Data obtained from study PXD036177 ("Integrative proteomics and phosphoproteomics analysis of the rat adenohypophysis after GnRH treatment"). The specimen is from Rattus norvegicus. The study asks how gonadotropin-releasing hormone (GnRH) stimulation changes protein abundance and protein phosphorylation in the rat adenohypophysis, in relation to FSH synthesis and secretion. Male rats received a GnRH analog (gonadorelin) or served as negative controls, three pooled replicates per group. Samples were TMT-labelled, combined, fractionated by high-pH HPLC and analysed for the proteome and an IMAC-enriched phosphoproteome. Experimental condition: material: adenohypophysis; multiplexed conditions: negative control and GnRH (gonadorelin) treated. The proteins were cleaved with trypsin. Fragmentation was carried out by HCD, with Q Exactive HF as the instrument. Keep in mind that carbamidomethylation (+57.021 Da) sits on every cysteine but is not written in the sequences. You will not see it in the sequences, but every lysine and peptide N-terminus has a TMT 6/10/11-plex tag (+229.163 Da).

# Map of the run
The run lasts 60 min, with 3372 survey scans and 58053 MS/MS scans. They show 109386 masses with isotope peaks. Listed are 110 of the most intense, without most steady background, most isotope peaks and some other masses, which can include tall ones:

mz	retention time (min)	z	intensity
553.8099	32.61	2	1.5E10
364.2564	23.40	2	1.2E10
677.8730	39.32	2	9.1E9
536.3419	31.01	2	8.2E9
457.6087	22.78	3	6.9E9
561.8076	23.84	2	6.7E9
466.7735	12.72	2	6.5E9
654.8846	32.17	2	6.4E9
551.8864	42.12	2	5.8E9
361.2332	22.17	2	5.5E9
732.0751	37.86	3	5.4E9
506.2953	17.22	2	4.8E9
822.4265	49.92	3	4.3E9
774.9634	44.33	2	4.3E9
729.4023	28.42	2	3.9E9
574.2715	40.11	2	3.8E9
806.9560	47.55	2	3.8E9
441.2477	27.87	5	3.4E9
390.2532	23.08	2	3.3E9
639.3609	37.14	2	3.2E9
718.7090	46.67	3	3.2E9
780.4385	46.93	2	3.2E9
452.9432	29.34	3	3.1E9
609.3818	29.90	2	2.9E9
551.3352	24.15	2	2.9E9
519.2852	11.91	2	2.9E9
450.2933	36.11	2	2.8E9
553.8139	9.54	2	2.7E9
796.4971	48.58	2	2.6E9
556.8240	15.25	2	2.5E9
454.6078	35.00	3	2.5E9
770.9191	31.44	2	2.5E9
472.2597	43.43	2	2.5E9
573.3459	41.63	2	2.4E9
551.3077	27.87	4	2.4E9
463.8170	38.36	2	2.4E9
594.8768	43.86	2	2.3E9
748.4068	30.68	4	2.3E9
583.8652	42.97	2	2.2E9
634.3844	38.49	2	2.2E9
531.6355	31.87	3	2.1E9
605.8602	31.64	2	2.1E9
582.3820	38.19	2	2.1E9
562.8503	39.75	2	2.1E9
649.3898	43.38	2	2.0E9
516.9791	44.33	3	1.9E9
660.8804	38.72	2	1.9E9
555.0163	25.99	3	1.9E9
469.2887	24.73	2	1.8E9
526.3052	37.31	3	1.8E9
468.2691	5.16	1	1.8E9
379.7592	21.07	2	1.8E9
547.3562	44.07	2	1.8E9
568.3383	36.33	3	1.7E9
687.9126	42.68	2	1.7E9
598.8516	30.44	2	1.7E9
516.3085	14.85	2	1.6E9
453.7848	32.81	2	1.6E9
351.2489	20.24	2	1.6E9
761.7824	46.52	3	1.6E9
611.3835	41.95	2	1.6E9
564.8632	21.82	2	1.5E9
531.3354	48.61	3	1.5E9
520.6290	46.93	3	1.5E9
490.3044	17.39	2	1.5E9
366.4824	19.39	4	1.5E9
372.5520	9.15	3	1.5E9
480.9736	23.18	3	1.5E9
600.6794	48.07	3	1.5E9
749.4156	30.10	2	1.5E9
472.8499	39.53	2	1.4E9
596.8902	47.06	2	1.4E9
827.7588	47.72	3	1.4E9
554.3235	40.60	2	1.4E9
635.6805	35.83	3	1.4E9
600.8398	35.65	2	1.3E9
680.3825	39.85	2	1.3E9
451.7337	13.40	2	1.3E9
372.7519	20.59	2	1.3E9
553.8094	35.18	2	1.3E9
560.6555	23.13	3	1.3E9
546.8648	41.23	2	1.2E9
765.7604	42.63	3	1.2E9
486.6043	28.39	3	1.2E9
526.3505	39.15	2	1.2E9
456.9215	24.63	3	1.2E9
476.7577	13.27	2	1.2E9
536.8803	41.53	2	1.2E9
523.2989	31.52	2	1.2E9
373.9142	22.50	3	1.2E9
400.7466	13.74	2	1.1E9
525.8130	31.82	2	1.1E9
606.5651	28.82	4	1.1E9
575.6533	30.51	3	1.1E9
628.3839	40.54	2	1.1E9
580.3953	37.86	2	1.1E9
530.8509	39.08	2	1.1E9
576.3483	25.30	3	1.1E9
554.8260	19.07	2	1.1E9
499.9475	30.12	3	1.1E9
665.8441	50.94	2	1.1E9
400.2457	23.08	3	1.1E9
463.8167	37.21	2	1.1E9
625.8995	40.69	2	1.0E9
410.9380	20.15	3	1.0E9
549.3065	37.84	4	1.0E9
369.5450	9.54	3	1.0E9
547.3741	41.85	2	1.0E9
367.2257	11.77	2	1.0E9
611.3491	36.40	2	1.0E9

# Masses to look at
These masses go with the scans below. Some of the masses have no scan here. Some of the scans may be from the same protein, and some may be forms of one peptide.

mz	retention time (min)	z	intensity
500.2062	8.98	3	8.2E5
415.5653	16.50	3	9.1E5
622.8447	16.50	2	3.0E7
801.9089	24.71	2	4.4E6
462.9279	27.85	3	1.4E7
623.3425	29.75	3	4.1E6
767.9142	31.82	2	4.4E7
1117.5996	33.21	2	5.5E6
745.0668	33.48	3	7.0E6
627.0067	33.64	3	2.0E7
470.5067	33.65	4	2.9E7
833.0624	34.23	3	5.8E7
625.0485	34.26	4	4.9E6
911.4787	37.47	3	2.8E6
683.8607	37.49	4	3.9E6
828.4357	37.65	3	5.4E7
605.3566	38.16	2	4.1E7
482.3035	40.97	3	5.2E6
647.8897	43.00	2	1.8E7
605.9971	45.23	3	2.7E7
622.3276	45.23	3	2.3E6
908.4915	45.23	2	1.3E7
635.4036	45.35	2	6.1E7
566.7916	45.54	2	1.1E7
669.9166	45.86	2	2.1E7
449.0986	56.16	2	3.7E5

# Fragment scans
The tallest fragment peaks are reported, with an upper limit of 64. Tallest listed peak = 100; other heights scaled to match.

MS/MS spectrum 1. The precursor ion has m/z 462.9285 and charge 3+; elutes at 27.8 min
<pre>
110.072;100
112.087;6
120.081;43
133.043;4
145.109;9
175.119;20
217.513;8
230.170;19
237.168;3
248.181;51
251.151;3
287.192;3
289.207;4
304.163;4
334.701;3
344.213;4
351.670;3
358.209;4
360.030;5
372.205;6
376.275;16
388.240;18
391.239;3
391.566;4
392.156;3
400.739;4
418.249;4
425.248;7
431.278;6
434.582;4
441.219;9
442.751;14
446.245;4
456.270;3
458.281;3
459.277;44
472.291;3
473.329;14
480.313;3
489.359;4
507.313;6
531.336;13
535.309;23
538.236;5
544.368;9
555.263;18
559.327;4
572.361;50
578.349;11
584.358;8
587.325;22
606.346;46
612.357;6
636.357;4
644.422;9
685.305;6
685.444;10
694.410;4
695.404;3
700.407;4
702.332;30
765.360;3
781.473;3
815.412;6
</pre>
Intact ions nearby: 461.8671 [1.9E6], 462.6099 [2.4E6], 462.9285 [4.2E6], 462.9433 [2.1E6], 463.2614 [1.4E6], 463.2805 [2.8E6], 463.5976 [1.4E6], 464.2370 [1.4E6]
Best match: GTALIFNHER, very strong, 99%
From: Caspase-6 (Casp6, O35397)
Annotation: 110.072: immonium H | 112.087: immonium R-NH3 | 120.081: immonium F | 175.119: y1 | 230.170: cleaved tag | 287.192: b1 | 304.163: y2 | 351.670: y5^2+ | 388.240: b2 | 431.278: a3 | 441.219: y3 | 459.277: b3 | 538.236: y4-NH3 | 544.368: a4 | 555.263: y4 | 572.361: b4 | 685.305: y5-NH3 | 685.444: b5 | 702.332: y5 | 815.412: y6

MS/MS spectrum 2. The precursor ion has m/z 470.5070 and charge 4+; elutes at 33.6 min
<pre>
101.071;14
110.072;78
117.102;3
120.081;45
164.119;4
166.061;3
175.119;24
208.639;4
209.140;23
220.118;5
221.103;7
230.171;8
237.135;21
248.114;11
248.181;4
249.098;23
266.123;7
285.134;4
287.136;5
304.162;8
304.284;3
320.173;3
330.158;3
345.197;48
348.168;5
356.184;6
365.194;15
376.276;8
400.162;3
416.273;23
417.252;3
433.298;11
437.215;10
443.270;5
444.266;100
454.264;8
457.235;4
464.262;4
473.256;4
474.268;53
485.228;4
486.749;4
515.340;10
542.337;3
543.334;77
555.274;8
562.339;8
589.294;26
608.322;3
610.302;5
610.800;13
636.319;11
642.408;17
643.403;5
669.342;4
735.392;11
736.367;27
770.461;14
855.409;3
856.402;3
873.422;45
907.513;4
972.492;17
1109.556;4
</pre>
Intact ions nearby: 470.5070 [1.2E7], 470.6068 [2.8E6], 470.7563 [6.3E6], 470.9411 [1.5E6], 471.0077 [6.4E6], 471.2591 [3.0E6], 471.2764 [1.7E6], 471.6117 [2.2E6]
Best match: DVVVQHVHFDGLER, very strong, 99%
From: Sorting and assembly machinery component 50 homolog (Samm50, Q6AXV4)
Annotation: 101.071: immonium Q | 110.072: immonium H | 120.081: immonium F | 175.119: y1 | 209.140: int. HV-CO | 230.171: cleaved tag | 237.135: int. HV | 266.123: int. QH | 285.134: int. HF | 287.136: y2-NH3 | 304.162: y2 | 345.197: b1 | 365.194: int. VQH | 400.162: int. HFD | 416.273: a2 | 437.215: y7^2+ | 444.266: b2 | 454.264: b6^2+ | 464.262: int. VVQH | 474.268: y4 | 486.749: y8^2+ | 515.340: a3 | 543.334: b3 | 555.274: y9^2+ | 589.294: y5 | 610.302: y10-H2O^2+ | 610.800: y10-NH3^2+ | 642.408: b4 | 736.367: y6 | 770.461: b5 | 855.409: y7-H2O | 856.402: y7-NH3 | 873.422: y7 | 907.513: b6 | 972.492: y8 | 1109.556: y9
Further peaks fit a co-eluting peptide: ADGYVLEGK (3+, m/z 470.61): 376.276: y1 | 433.298: y2 | 473.256: b3 | 562.339: y3 | 636.319: b4 | 735.392: b5

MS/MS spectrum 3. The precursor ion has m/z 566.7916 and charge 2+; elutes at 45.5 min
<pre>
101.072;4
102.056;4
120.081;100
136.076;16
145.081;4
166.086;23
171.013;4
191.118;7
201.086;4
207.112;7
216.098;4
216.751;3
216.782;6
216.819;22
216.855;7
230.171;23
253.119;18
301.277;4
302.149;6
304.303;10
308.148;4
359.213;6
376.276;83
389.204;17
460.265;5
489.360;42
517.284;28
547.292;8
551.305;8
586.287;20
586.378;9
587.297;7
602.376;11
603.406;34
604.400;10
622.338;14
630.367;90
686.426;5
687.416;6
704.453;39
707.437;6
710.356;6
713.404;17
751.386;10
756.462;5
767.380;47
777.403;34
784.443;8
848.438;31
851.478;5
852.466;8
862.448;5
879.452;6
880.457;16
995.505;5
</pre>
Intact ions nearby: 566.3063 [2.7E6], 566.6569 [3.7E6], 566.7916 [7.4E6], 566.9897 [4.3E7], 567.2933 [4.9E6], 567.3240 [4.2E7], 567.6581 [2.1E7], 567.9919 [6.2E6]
Best match: ETSYGLSF, very strong, 99%
From: Sorting and assembly machinery component 50 homolog (Samm50, Q6AXV4)
Annotation: 102.056: immonium E | 120.081: immonium F | 136.076: immonium Y | 166.086: y1 | 230.171: cleaved tag | 253.119: y2 | 359.213: b1 | 460.265: b2 | 547.292: b3 | 586.287: y5 | 710.356: b4 | 767.380: b5 | 852.466: a6 | 862.448: b6-H2O | 880.457: b6

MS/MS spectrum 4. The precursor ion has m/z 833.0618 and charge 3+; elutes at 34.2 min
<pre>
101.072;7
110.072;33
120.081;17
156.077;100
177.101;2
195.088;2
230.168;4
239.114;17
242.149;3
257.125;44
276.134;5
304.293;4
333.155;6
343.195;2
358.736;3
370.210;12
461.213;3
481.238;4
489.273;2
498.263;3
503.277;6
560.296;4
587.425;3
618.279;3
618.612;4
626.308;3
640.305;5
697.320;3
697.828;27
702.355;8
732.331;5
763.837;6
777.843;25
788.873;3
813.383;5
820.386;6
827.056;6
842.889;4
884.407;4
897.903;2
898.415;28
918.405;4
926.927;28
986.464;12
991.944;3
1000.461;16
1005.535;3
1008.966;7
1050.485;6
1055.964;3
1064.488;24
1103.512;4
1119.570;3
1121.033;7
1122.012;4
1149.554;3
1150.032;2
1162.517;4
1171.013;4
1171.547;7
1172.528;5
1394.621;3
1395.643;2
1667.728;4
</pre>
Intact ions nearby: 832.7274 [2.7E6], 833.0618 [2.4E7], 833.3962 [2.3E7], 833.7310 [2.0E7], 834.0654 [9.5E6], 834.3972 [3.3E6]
Best match: KECENCDCLQGFQLTH, very strong, 99%
From: Tubulin beta-3 chain (Tubb3, Q4QRB4)
Annotation: 101.072: immonium Q | 110.072: immonium H | 120.081: immonium F | 156.077: y1 | 230.168: cleaved tag | 239.114: y2-H2O | 242.149: int. LQ | 257.125: y2 | 276.134: int. FQ | 333.155: int. QGF | 343.195: int. QLT | 358.736: b2^2+ | 370.210: y3 | 461.213: int. QGFQ | 481.238: y4-NH3 | 498.263: y4 | 503.277: b4^2+ | 560.296: b5^2+ | 587.425: b1 | 640.305: b6^2+ | 697.828: b7^2+ | 702.355: y6 | 777.843: b8^2+ | 813.383: y7-NH3 | 827.056: prec-H2O^3+ | 898.415: b10^2+ | 918.405: b11-NH3^2+ | 926.927: b11^2+ | 991.944: b12-NH3^2+ | 1000.461: b12^2+ | 1005.535: b4 | 1055.964: b13-NH3^2+ | 1064.488: b13^2+ | 1103.512: y9 | 1119.570: b5 | 1121.033: b14^2+ | 1171.547: b15^2+ | 1394.621: b7 | 1667.728: b9

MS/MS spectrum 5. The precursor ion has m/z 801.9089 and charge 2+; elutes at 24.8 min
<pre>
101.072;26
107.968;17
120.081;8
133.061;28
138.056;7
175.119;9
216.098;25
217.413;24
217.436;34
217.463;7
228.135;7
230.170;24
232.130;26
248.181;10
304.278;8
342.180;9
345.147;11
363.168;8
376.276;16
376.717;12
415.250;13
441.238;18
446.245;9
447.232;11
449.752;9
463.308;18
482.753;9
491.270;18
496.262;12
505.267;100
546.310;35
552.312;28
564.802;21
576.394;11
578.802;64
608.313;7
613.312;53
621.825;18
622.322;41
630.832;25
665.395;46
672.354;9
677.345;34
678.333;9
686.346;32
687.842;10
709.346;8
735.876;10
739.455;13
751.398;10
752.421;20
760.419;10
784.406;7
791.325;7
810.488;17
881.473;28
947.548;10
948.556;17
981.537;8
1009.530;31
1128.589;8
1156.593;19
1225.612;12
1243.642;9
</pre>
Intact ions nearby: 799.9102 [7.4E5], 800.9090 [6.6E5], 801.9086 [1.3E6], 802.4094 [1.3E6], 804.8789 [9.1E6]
Best match: GQHLSEQFSQVN, very strong, 99%
From: Glutathione S-transferase theta-2 (Gstt2, P30713)
Annotation: 101.072: immonium Q | 120.081: immonium F | 133.061: y1 | 216.098: int. SQ | 228.135: int. QV | 230.170: cleaved tag | 232.130: y2 | 342.180: y3-H2O | 363.168: int. QFS | 415.250: b2 | 441.238: b6^2+ | 496.262: b7-H2O^2+ | 505.267: b7^2+ | 552.312: b3 | 578.802: b8^2+ | 613.312: b9-H2O^2+ | 622.322: b9^2+ | 665.395: b4 | 677.345: b10-H2O^2+ | 686.346: b10^2+ | 735.876: b11^2+ | 752.421: b5 | 881.473: b6 | 981.537: a7 | 1009.530: b7 | 1156.593: b8 | 1225.612: b9-H2O | 1243.642: b9

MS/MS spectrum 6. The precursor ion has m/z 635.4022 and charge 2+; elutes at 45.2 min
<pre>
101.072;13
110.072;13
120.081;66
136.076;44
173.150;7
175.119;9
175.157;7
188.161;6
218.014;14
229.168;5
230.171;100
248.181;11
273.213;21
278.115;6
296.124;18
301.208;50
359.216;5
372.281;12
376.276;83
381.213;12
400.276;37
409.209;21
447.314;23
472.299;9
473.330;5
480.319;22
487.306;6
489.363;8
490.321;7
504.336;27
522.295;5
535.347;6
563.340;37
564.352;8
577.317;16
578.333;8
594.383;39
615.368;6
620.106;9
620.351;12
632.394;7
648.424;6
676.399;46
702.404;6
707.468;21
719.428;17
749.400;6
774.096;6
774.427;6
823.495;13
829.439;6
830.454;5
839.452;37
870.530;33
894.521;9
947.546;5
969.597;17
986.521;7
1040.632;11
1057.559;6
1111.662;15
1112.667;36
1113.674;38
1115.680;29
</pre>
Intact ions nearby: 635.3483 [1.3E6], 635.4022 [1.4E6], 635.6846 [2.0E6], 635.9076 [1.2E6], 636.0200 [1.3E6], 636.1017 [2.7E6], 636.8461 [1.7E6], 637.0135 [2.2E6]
Best match: AVYIFAK, very strong, 99%
From: Glutathione S-transferase theta-2 (Gstt2, P30713)
Annotation: 120.081: immonium F | 136.076: immonium Y | 230.171: cleaved tag | 273.213: a1 | 301.208: b1 | 372.281: a2 | 376.276: y1 | 400.276: b2 | 447.314: y2 | 535.347: a3 | 563.340: b3 | 594.383: y3 | 707.468: y4 | 823.495: b5 | 870.530: y5 | 894.521: b6 | 969.597: y6
Further peaks fit a co-eluting peptide: FAEVYFAQSQQK (3+, m/z 635.35): 504.336: y2 | 577.317: b3 | 632.394: y3 | 719.428: y4 | 839.452: b5 | 986.521: b6 | 1057.559: b7

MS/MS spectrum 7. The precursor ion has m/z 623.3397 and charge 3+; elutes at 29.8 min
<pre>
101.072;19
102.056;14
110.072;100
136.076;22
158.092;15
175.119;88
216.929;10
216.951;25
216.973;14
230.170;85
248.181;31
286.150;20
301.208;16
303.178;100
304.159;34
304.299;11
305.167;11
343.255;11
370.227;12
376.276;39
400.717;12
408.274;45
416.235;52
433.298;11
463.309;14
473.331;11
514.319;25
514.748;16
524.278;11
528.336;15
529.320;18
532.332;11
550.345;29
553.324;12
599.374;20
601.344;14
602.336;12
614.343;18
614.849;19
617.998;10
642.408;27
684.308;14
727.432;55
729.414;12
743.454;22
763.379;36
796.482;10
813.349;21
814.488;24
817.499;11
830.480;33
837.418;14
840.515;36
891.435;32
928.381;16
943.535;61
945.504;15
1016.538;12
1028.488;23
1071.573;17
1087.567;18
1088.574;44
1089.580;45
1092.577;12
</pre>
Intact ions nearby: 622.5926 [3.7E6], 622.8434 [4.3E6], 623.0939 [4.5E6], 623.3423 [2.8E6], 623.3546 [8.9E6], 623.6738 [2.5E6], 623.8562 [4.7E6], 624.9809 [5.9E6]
Best match: VAAGAQIHQSLLCDR, very strong, 98%
From: Translation initiation factor eIF2B subunit epsilon (Eif2b5, Q64350)
Annotation: 101.072: immonium Q | 110.072: immonium H | 158.092: y1-NH3 | 175.119: y1 | 230.170: cleaved tag | 514.748: y8^2+ | 528.336: b4 | 553.324: b9^2+ | 599.374: b5 | 727.432: b6 | 763.379: y6 | 840.515: b7 | 891.435: y7 | 1028.488: y8
Further peaks fit a co-eluting peptide: ADLLTAEQR (2+, m/z 623.36): 303.178: y2 | 416.235: b2 | 529.320: b3 | 642.408: b4 | 743.454: b5 | 814.488: b6 | 830.480: y7 | 943.535: b7 | 945.504: y8

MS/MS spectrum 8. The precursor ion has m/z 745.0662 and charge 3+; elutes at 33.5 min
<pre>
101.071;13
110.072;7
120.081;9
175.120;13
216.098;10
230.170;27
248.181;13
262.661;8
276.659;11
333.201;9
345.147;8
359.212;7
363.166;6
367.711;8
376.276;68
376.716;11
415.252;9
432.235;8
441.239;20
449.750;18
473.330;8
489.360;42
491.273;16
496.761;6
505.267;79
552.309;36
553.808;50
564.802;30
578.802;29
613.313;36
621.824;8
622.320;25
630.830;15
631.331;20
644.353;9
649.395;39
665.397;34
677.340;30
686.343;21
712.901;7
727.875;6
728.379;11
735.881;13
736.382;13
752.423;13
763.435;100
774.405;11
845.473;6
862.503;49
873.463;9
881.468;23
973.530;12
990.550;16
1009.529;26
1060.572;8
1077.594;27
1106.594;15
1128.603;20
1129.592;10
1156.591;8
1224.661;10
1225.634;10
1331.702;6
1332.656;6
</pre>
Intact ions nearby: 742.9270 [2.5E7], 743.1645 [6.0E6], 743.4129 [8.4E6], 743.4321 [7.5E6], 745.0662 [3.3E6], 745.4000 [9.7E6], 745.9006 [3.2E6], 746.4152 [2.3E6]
Against scan 5, this peptide measures about 630.37 Da heavier. The peaks in common include scan 5's b6^2+, b7, b7^2+, b8, b8^2+, b9^2+, b10^2+ and b11^2+. Moved by the same mass: scan 5's y1 to 763.435 (y4 here), y2 to 862.503 (y5 here).
Best match: GQHLSEQFSQVNCLK, very strong, 99%
From: Glutathione S-transferase theta-2 (Gstt2, P30713)
Annotation: 101.071: immonium Q | 110.072: immonium H | 120.081: immonium F | 216.098: int. SQ | 230.170: cleaved tag | 276.659: b3^2+ | 333.201: b4^2+ | 363.166: int. QFS | 367.711: b5-H2O^2+ | 376.276: y1 | 376.716: b5^2+ | 415.252: b2 | 432.235: b6-H2O^2+ | 441.239: b6^2+ | 489.360: y2 | 505.267: b7^2+ | 552.309: b3 | 578.802: b8^2+ | 613.313: b9-H2O^2+ | 622.320: b9^2+ | 649.395: y3 | 665.397: b4 | 677.340: b10-H2O^2+ | 686.343: b10^2+ | 735.881: b11^2+ | 736.382: b11^2+ isotope | 752.423: b5 | 763.435: y4 | 845.473: y5-NH3 | 862.503: y5 | 881.468: b6 | 973.530: y6-NH3 | 1009.529: b7 | 1060.572: y7-NH3 | 1077.594: y7 | 1128.603: a8 | 1156.591: b8 | 1224.661: y8

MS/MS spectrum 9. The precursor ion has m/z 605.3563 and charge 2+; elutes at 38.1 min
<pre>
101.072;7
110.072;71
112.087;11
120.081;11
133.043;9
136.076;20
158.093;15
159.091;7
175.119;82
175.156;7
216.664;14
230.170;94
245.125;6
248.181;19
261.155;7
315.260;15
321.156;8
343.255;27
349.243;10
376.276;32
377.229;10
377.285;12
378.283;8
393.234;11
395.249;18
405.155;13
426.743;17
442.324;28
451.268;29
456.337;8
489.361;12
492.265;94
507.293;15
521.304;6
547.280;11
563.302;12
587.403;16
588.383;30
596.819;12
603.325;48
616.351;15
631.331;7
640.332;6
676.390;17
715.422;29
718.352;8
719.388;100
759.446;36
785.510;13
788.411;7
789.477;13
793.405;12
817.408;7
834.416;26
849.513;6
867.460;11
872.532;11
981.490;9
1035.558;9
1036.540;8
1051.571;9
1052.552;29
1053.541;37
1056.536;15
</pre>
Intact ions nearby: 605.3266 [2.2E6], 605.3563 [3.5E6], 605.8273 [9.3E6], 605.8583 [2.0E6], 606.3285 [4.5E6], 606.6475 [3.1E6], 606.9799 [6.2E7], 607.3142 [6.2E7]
Best match: IITSDLYR, very strong, 99%
From: Translation initiation factor eIF2B subunit epsilon (Eif2b5, Q64350)
Annotation: 112.087: immonium R-NH3 | 136.076: immonium Y | 158.093: y1-NH3 | 175.119: y1 | 230.170: cleaved tag | 315.260: a1 | 321.156: y2-NH3 | 343.255: b1 | 451.268: y3 | 456.337: b2 | 759.446: b5 | 867.460: y7 | 872.532: b6

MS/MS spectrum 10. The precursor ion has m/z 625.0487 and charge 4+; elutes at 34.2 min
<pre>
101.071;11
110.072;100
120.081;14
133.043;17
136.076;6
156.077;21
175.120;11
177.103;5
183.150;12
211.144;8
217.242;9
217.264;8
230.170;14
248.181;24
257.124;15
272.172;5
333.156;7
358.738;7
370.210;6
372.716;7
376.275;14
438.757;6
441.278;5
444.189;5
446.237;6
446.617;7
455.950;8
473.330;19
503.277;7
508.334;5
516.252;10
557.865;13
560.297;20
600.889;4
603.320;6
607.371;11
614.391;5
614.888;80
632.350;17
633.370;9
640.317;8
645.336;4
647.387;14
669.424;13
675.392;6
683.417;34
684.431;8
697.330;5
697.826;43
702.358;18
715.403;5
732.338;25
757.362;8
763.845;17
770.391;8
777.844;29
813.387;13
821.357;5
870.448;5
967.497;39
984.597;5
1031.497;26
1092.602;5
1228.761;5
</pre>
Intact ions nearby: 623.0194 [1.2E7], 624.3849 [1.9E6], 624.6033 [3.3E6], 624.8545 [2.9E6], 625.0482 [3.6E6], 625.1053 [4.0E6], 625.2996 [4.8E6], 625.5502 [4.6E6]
The same neutral mass as scan 4, at another charge and at about the same time. The peaks in common include scan 4's b5^2+, b6^2+, b7^2+, b8^2+, y1, y2, y3 and y6.
Best match: KECENCDCLQGFQLTH, very strong, 99%
From: Tubulin beta-3 chain (Tubb3, Q4QRB4)
Annotation: 101.071: immonium Q | 110.072: immonium H | 120.081: immonium F | 133.043: immonium C(cam) | 156.077: y1 | 230.170: cleaved tag | 257.124: y2 | 333.156: int. QGF | 358.738: b2^2+ | 370.210: y3 | 438.757: b3^2+ | 446.237: int. LQGF | 503.277: b4^2+ | 560.297: b5^2+ | 640.317: b6^2+ | 645.336: y5 | 697.826: b7^2+ | 702.358: y6 | 777.844: b8^2+ | 813.387: y7-NH3

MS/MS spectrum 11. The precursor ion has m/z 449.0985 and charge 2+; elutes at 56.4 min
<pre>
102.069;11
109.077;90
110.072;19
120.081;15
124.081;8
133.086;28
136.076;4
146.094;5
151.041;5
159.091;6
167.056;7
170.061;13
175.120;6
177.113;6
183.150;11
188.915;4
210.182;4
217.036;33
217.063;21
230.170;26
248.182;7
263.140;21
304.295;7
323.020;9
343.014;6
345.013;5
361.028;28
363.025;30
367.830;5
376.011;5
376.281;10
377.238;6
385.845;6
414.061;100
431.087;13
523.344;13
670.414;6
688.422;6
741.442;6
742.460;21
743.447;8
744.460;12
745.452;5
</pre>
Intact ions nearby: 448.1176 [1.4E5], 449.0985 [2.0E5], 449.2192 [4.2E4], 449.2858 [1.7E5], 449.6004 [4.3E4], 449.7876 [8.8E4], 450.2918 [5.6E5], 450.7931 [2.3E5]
Best match: not identified

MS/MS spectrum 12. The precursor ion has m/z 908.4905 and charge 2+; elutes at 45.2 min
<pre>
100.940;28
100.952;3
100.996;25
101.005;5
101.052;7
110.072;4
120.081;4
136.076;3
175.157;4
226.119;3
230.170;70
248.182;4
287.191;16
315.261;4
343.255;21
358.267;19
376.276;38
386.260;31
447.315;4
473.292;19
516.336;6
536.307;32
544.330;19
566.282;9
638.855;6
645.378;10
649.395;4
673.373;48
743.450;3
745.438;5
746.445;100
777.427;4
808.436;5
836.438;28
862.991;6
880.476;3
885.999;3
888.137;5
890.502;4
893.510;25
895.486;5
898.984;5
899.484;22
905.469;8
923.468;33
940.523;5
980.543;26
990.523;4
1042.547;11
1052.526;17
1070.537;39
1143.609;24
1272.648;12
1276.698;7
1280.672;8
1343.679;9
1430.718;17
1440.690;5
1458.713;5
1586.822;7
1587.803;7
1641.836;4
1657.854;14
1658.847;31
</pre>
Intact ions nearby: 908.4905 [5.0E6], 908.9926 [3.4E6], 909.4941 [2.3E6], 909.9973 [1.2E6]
Best match: GVSAEYSFPLCK, very strong, 99%
From: Sorting and assembly machinery component 50 homolog (Samm50, Q6AXV4)
Annotation: 120.081: immonium F | 136.076: immonium Y | 230.170: cleaved tag | 287.191: b1 | 358.267: a2 | 376.276: y1 | 386.260: b2 | 473.292: b3 | 516.336: a4 | 536.307: y2 | 544.330: b4 | 645.378: a5 | 649.395: y3 | 673.373: b5 | 746.445: y4 | 808.436: a6 | 836.438: b6 | 893.510: y5 | 899.484: prec-H2O^2+ | 923.468: b7 | 980.543: y6 | 1042.547: a8 | 1052.526: b8-H2O | 1070.537: b8 | 1143.609: y7 | 1272.648: y8 | 1280.672: b10 | 1343.679: y9 | 1430.718: y10 | 1440.690: b11

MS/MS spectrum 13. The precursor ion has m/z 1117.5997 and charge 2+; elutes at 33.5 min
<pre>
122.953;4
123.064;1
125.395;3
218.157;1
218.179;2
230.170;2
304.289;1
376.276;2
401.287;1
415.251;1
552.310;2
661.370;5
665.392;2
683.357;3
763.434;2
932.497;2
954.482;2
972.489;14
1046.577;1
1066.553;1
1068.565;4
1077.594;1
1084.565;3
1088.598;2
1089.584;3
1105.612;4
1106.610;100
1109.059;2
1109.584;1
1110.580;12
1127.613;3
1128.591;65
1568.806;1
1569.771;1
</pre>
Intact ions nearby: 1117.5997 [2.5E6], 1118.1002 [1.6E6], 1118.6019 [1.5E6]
Best match: GQHLSEQFSQVNCLK picked at isotope +1, strong, 90%
From: Glutathione S-transferase theta-2 (Gstt2, P30713)
Annotation: 230.170: cleaved tag | 376.276: y1 | 415.251: b2 | 552.310: b3 | 665.392: b4 | 763.434: y4 | 1077.594: y7 | 1568.806: y11

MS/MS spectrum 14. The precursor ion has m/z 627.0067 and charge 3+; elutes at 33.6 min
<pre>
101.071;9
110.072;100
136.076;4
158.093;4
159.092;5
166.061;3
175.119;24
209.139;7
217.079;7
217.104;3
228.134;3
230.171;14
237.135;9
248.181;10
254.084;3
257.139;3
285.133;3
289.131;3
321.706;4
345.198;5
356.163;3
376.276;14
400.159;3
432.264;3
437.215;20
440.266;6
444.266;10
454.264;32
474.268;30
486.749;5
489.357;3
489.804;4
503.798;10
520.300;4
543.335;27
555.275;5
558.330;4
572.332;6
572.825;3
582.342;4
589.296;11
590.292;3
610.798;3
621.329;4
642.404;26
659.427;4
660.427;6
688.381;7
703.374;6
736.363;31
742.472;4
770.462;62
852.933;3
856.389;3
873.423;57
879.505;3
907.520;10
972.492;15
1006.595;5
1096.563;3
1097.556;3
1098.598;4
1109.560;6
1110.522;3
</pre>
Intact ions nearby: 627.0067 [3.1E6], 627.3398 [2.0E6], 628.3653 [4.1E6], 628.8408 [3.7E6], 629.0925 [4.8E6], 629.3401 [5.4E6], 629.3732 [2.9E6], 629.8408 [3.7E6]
The same neutral mass as scan 2, in a different charge state and at about the same time. The peaks in common include that scan's y5, y6, y7, y7^2+, y8, y8^2+, y9 and y9^2+.
Best match: DVVVQHVHFDGLER, very strong, 99%
From: Sorting and assembly machinery component 50 homolog (Samm50, Q6AXV4)
Annotation: 101.071: immonium Q | 110.072: immonium H | 158.093: y1-NH3 | 175.119: y1 | 209.139: int. HV-CO | 228.134: int. VQ | 230.171: cleaved tag | 237.135: int. HV | 257.139: int. HF-CO | 285.133: int. HF | 345.198: b1 | 437.215: y7^2+ | 444.266: b2 | 454.264: b6^2+ | 474.268: y4 | 486.749: y8^2+ | 503.798: b7^2+ | 543.335: b3 | 555.275: y9^2+ | 572.332: b8^2+ | 589.296: y5 | 610.798: y10-NH3^2+ | 621.329: prec-NH3^3+ | 642.404: b4 | 703.374: b10^2+ | 736.363: y6 | 742.472: a5 | 770.462: b5 | 856.389: y7-NH3 | 873.423: y7 | 907.520: b6 | 972.492: y8 | 1006.595: b7 | 1109.560: y9

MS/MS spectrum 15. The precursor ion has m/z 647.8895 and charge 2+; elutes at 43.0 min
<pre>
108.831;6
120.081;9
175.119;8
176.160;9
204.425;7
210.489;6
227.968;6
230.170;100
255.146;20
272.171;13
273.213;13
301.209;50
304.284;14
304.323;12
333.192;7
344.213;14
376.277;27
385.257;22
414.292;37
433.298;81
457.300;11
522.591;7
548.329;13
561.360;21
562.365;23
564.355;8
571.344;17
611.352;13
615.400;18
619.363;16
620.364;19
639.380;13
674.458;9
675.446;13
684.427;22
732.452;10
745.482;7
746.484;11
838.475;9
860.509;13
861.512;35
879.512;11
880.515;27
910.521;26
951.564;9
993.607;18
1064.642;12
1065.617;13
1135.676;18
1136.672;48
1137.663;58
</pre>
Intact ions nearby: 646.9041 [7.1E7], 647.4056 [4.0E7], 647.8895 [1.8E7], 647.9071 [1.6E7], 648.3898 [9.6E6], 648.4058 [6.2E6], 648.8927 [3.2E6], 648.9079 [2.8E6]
Best match: NINLPEIPR, very strong, 99%
From: Adaptor related protein complex 3 subunit sigma 2 (Ap3s2, A0A0G2K302)
Annotation: 175.119: y1 | 230.170: cleaved tag | 255.146: y2-NH3 | 272.171: y2 | 344.213: b1 | 385.257: y3 | 457.300: b2 | 571.344: b3 | 611.352: y5 | 639.380: prec-NH3^2+ | 684.427: b4 | 838.475: y7 | 910.521: b6 | 951.564: y8
Further peaks fit a co-eluting peptide: AIFLADGK (2+, m/z 646.90): 376.277: y1 | 414.292: b2 | 433.298: y2 | 548.329: y3 | 561.360: b3 | 619.363: y4 | 732.452: y5 | 745.482: b5 | 860.509: b6 | 879.512: y6

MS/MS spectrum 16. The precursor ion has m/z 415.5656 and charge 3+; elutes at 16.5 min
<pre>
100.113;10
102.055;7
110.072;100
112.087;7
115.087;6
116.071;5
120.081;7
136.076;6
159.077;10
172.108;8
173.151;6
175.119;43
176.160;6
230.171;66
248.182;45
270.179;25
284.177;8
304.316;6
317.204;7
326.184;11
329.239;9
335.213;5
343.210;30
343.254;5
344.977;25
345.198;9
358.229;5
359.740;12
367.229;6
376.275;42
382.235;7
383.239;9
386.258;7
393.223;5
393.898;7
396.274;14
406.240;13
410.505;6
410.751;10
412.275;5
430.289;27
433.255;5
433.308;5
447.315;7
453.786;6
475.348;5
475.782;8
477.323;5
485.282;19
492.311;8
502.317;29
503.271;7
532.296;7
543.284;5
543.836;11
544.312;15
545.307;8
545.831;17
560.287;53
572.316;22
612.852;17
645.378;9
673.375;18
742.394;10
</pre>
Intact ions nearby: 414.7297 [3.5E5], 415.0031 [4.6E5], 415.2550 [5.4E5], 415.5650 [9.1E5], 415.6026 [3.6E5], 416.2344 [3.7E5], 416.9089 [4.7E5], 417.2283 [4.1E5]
Best match: SEGGLSAAPAR, very strong, 99%
From: Adaptor related protein complex 3 subunit sigma 2 (Ap3s2, A0A0G2K302)
Annotation: 102.055: immonium E | 112.087: immonium R-NH3 | 172.108: y3^2+ | 175.119: y1 | 230.171: cleaved tag | 317.204: b1 | 326.184: y3-NH3 | 343.210: y3 | 485.282: y5 | 503.271: b3 | 532.296: a4 | 560.287: b4 | 572.316: y6 | 645.378: a5 | 673.375: b5 | 742.394: b6-H2O

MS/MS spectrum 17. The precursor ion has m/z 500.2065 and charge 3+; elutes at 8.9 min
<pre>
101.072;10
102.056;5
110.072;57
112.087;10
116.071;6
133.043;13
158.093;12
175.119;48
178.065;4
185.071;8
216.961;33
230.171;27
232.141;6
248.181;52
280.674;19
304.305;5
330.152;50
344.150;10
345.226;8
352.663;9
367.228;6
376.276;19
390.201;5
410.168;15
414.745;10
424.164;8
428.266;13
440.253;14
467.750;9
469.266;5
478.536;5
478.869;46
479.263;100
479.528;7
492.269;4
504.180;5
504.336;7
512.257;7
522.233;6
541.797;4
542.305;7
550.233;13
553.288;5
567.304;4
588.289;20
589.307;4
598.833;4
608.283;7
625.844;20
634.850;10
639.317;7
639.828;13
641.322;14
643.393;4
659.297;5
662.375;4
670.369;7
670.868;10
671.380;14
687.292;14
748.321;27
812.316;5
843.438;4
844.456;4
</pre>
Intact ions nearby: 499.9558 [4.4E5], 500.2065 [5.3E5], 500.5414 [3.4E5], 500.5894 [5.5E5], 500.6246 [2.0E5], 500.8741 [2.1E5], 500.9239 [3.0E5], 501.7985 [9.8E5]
Best match: CCHCCM[Oxidation]LGR, very strong, 99%
From: Fibulin-1 (Fbln1, D3ZQ25)
Annotation: 110.072: immonium H | 112.087: immonium R-NH3 | 133.043: immonium C(cam) | 158.093: y1-NH3 | 175.119: y1 | 230.171: cleaved tag | 232.141: y2 | 344.150: b3^2+ | 345.226: y3 | 390.201: b1 | 424.164: b4^2+ | 428.266: y4-CH4SO | 504.180: b5^2+ | 522.233: a2 | 550.233: b2 | 588.289: y5-CH4SO | 659.297: a3 | 687.292: b3 | 748.321: y6-CH4SO | 812.316: y6

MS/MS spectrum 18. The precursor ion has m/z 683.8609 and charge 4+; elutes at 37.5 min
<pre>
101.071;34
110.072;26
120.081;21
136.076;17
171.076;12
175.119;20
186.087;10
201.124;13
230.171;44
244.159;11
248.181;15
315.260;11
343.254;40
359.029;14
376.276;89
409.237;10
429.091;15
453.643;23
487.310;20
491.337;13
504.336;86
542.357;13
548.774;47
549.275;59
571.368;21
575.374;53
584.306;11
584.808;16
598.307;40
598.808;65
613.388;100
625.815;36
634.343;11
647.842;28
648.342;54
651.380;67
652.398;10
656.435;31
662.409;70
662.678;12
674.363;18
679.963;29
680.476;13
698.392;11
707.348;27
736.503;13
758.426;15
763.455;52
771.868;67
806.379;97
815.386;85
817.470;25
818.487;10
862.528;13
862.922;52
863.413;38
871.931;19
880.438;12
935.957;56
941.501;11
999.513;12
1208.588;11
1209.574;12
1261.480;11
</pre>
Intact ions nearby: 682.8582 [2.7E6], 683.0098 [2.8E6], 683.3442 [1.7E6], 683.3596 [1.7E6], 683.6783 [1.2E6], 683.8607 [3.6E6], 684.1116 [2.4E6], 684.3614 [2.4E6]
Best match: IPEEVSDHNYESIQVTSAQK, very strong, 99%
From: Delta(3,5)-Delta(2,4)-dienoyl-CoA isomerase, mitochondrial (Ech1, Q62651)
Annotation: 101.071: immonium Q | 110.072: immonium H | 136.076: immonium Y | 201.124: int. SI | 230.171: cleaved tag | 244.159: y2-NH3^2+ | 315.260: a1 | 343.254: b1 | 376.276: y1 | 487.310: y2-NH3 | 504.336: y2 | 575.374: y3 | 625.815: b9^2+ | 662.409: y4 | 698.392: b4 | 707.348: b10^2+ | 763.455: y5 | 771.868: b11^2+ | 806.379: b12-H2O^2+ | 815.386: b12^2+ | 862.528: y6 | 862.922: b13-H2O^2+ | 863.413: b13-NH3^2+ | 871.931: b13^2+ | 935.957: b14^2+ | 999.513: b7

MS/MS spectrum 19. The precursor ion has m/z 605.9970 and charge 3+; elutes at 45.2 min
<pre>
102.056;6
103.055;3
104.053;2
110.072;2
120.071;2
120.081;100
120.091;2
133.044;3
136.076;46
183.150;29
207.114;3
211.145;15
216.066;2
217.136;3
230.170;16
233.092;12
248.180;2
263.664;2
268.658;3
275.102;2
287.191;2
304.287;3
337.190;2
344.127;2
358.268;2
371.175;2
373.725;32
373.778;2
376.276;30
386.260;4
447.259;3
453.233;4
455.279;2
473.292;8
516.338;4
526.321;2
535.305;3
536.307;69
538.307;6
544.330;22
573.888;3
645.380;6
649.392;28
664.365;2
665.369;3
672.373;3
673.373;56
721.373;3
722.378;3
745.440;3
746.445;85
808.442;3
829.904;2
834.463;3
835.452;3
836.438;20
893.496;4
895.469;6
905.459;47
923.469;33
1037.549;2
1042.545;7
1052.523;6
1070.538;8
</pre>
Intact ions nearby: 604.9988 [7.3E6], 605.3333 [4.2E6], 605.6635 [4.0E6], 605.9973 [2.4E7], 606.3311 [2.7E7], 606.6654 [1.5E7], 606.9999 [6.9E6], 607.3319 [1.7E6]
Same neutral mass as scan 12, in a different charge state and at about the same time. Shared peaks include scan 12's b5, b6, b7, b8, y1, y2, y3 and y4.
Best match: GVSAEYSFPLCK, very strong, 99%
From: Sorting and assembly machinery component 50 homolog (Samm50, Q6AXV4)
Annotation: 102.056: immonium E | 120.081: immonium F | 133.044: immonium C(cam) | 136.076: immonium Y | 183.150: int. PL-CO | 211.145: int. PL | 230.170: cleaved tag | 268.658: y2^2+ | 287.191: b1 | 358.268: a2 | 371.175: int. PLC | 373.725: y4^2+ | 376.276: y1 | 386.260: b2 | 447.259: y5^2+ | 455.279: b3-H2O | 473.292: b3 | 516.338: a4 | 526.321: b4-H2O | 536.307: y2 | 544.330: b4 | 645.380: a5 | 649.392: y3 | 673.373: b5 | 746.445: y4 | 808.442: a6 | 836.438: b6 | 895.469: a7 | 905.459: b7-H2O | 923.469: b7 | 1042.545: a8 | 1052.523: b8-H2O | 1070.538: b8

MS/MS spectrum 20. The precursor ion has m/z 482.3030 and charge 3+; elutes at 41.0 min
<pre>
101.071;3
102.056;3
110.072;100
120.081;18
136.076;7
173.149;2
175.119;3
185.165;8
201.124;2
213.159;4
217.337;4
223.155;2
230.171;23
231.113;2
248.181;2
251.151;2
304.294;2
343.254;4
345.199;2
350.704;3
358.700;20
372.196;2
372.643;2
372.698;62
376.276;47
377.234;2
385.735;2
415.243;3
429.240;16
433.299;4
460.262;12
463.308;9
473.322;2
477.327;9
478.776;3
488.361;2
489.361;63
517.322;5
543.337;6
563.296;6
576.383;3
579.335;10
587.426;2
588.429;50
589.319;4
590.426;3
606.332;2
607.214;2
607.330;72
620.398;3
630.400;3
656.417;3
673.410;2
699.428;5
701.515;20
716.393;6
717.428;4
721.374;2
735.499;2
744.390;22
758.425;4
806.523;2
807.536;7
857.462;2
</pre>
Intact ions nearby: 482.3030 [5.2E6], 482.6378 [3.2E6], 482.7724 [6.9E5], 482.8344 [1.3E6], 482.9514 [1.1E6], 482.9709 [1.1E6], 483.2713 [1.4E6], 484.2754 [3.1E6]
Best match: ETFHLVLK, very strong, 99%
From: Adaptor related protein complex 3 subunit sigma 2 (Ap3s2, A0A0G2K302)
Annotation: 102.056: immonium E | 110.072: immonium H | 120.081: immonium F | 185.165: int. LV-CO | 213.159: int. LV | 223.155: int. HL-CO | 230.171: cleaved tag | 251.151: int. HL | 372.698: b4^2+ | 376.276: y1 | 429.240: b5^2+ | 460.262: b2 | 478.776: b6^2+ | 489.361: y2 | 579.335: a3 | 588.429: y3 | 589.319: b3-H2O | 607.330: b3 | 701.515: y4 | 716.393: a4 | 744.390: b4

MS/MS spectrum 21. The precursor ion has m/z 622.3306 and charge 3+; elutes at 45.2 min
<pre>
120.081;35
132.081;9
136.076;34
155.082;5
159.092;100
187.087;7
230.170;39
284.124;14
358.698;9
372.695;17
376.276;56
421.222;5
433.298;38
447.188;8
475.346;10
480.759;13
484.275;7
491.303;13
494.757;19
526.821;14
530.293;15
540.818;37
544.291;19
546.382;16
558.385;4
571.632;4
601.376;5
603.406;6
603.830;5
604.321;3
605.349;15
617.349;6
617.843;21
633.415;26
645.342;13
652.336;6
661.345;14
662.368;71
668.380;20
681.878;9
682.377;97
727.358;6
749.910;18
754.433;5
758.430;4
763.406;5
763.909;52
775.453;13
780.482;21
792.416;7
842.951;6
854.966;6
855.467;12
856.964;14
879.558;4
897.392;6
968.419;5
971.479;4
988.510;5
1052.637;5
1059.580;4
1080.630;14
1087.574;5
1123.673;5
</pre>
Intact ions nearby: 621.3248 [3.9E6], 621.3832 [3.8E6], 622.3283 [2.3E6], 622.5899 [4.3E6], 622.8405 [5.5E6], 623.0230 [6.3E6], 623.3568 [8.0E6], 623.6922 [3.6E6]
Best match: YCTQDAFFQVK, strong, 90%
From: Delta(3,5)-Delta(2,4)-dienoyl-CoA isomerase, mitochondrial (Ech1, Q62651)
Annotation: 120.081: immonium F | 136.076: immonium Y | 230.170: cleaved tag | 376.276: y1 | 475.346: y2 | 603.406: y3 | 897.392: b5 | 968.419: b6
Further peaks fit a co-eluting peptide: KYCGLPGEYWLGNDK (4+, m/z 622.59): 491.303: y2 | 605.349: y3 | 662.368: y4 | 775.453: y5 | 1080.630: b5

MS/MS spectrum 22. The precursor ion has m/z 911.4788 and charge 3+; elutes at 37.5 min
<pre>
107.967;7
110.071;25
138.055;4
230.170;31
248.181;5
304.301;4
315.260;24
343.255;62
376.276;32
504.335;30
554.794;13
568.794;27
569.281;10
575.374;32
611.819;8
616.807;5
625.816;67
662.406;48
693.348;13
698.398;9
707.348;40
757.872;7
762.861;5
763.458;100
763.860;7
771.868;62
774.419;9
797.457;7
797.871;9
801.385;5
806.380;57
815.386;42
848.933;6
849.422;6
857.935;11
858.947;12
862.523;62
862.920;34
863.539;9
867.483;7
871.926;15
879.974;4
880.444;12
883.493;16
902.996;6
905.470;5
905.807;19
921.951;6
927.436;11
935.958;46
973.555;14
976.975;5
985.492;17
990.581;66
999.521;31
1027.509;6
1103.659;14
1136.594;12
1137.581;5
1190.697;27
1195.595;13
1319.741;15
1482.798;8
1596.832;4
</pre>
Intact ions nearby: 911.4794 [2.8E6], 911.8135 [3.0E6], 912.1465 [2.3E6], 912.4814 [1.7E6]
Same neutral mass as scan 18, at another charge and at about the same time. Recurring here: scan 18's b13^2+, b14^2+, y1, y2, y3, y4, y5 and y6.
Best match: IPEEVSDHNYESIQVTSAQK, very strong, 99%
From: Delta(3,5)-Delta(2,4)-dienoyl-CoA isomerase, mitochondrial (Ech1, Q62651)
Annotation: 110.071: immonium H | 230.170: cleaved tag | 315.260: a1 | 343.255: b1 | 376.276: y1 | 504.335: y2 | 568.794: b8^2+ | 575.374: y3 | 616.807: b9-H2O^2+ | 625.816: b9^2+ | 662.406: y4 | 698.398: b4 | 707.348: b10^2+ | 762.861: b11-H2O^2+ | 763.458: y5 | 771.868: b11^2+ | 797.457: b5 | 806.380: b12-H2O^2+ | 815.386: b12^2+ | 858.947: y13-NH3^2+ | 862.523: y6 | 862.920: b13-H2O^2+ | 871.926: b13^2+ | 905.470: prec-H2O^3+ | 905.807: prec-NH3^3+ | 927.436: b14-NH3^2+ | 935.958: b14^2+ | 973.555: y7-NH3 | 976.975: b15-NH3^2+ | 985.492: b15^2+ | 990.581: y7 | 999.521: b7 | 1027.509: b16-NH3^2+ | 1103.659: y8 | 1190.697: y9 | 1195.595: y19^2+ | 1319.741: y10 | 1482.798: y11 | 1596.832: y12

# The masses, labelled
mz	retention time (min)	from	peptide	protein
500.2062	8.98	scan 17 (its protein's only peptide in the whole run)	CCHCCM[Oxidation]LGR	Fbln1 (rests on one peptide)
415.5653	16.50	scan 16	SEGGLSAAPAR	Ap3s2
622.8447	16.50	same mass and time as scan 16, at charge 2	SEGGLSAAPAR	Ap3s2
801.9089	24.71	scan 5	GQHLSEQFSQVN	Gstt2
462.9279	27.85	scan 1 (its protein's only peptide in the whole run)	GTALIFNHER	Casp6 (rests on one peptide)
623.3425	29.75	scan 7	VAAGAQIHQSLLCDR	Eif2b5
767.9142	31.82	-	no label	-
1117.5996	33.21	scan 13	GQHLSEQFSQVNCLK picked at isotope +1	Gstt2
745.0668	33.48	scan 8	GQHLSEQFSQVNCLK	Gstt2
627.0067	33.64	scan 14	DVVVQHVHFDGLER	Samm50
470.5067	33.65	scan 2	DVVVQHVHFDGLER	Samm50
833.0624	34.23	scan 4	KECENCDCLQGFQLTH	Tubb3
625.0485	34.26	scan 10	KECENCDCLQGFQLTH	Tubb3
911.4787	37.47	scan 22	IPEEVSDHNYESIQVTSAQK	Ech1
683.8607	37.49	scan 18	IPEEVSDHNYESIQVTSAQK	Ech1
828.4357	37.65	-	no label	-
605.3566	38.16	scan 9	IITSDLYR	Eif2b5
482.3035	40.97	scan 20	ETFHLVLK	Ap3s2
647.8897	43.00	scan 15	NINLPEIPR	Ap3s2
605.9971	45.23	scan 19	GVSAEYSFPLCK	Samm50
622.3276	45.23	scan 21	YCTQDAFFQVK	Ech1
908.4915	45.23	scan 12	GVSAEYSFPLCK	Samm50
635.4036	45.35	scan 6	AVYIFAK	Gstt2
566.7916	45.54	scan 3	ETSYGLSF	Samm50
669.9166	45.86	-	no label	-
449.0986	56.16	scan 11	no label	-

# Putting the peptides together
- Scans 2, 3, 12, 14 and 19: 3 peptides of Sorting and assembly machinery component 50 homolog (Samm50, Q6AXV4). These scans cover residues 44-57, 169-176 and 210-221 of its 469 residues.
- Scans 5, 6, 8 and 13: 3 peptides of Glutathione S-transferase theta-2 (Gstt2, P30713). These scans cover residues 16-22 and 38-52 of its 244 residues.
- Scans 7 and 9: 2 peptides of Translation initiation factor eIF2B subunit epsilon (Eif2b5, Q64350). These scans cover residues 117-124 and 397-411 of its 716 residues.
- Scans 15, 16 and 20: 3 peptides of Adaptor related protein complex 3 subunit sigma 2 (Ap3s2, A0A0G2K302). These scans cover residues 34-41, 163-173 and 180-188 of its 206 residues.
- Scans 18, 21 and 22: 2 peptides of Delta(3,5)-Delta(2,4)-dienoyl-CoA isomerase, mitochondrial (Ech1, Q62651). These scans cover residues 45-64 and 185-195 of its 327 residues.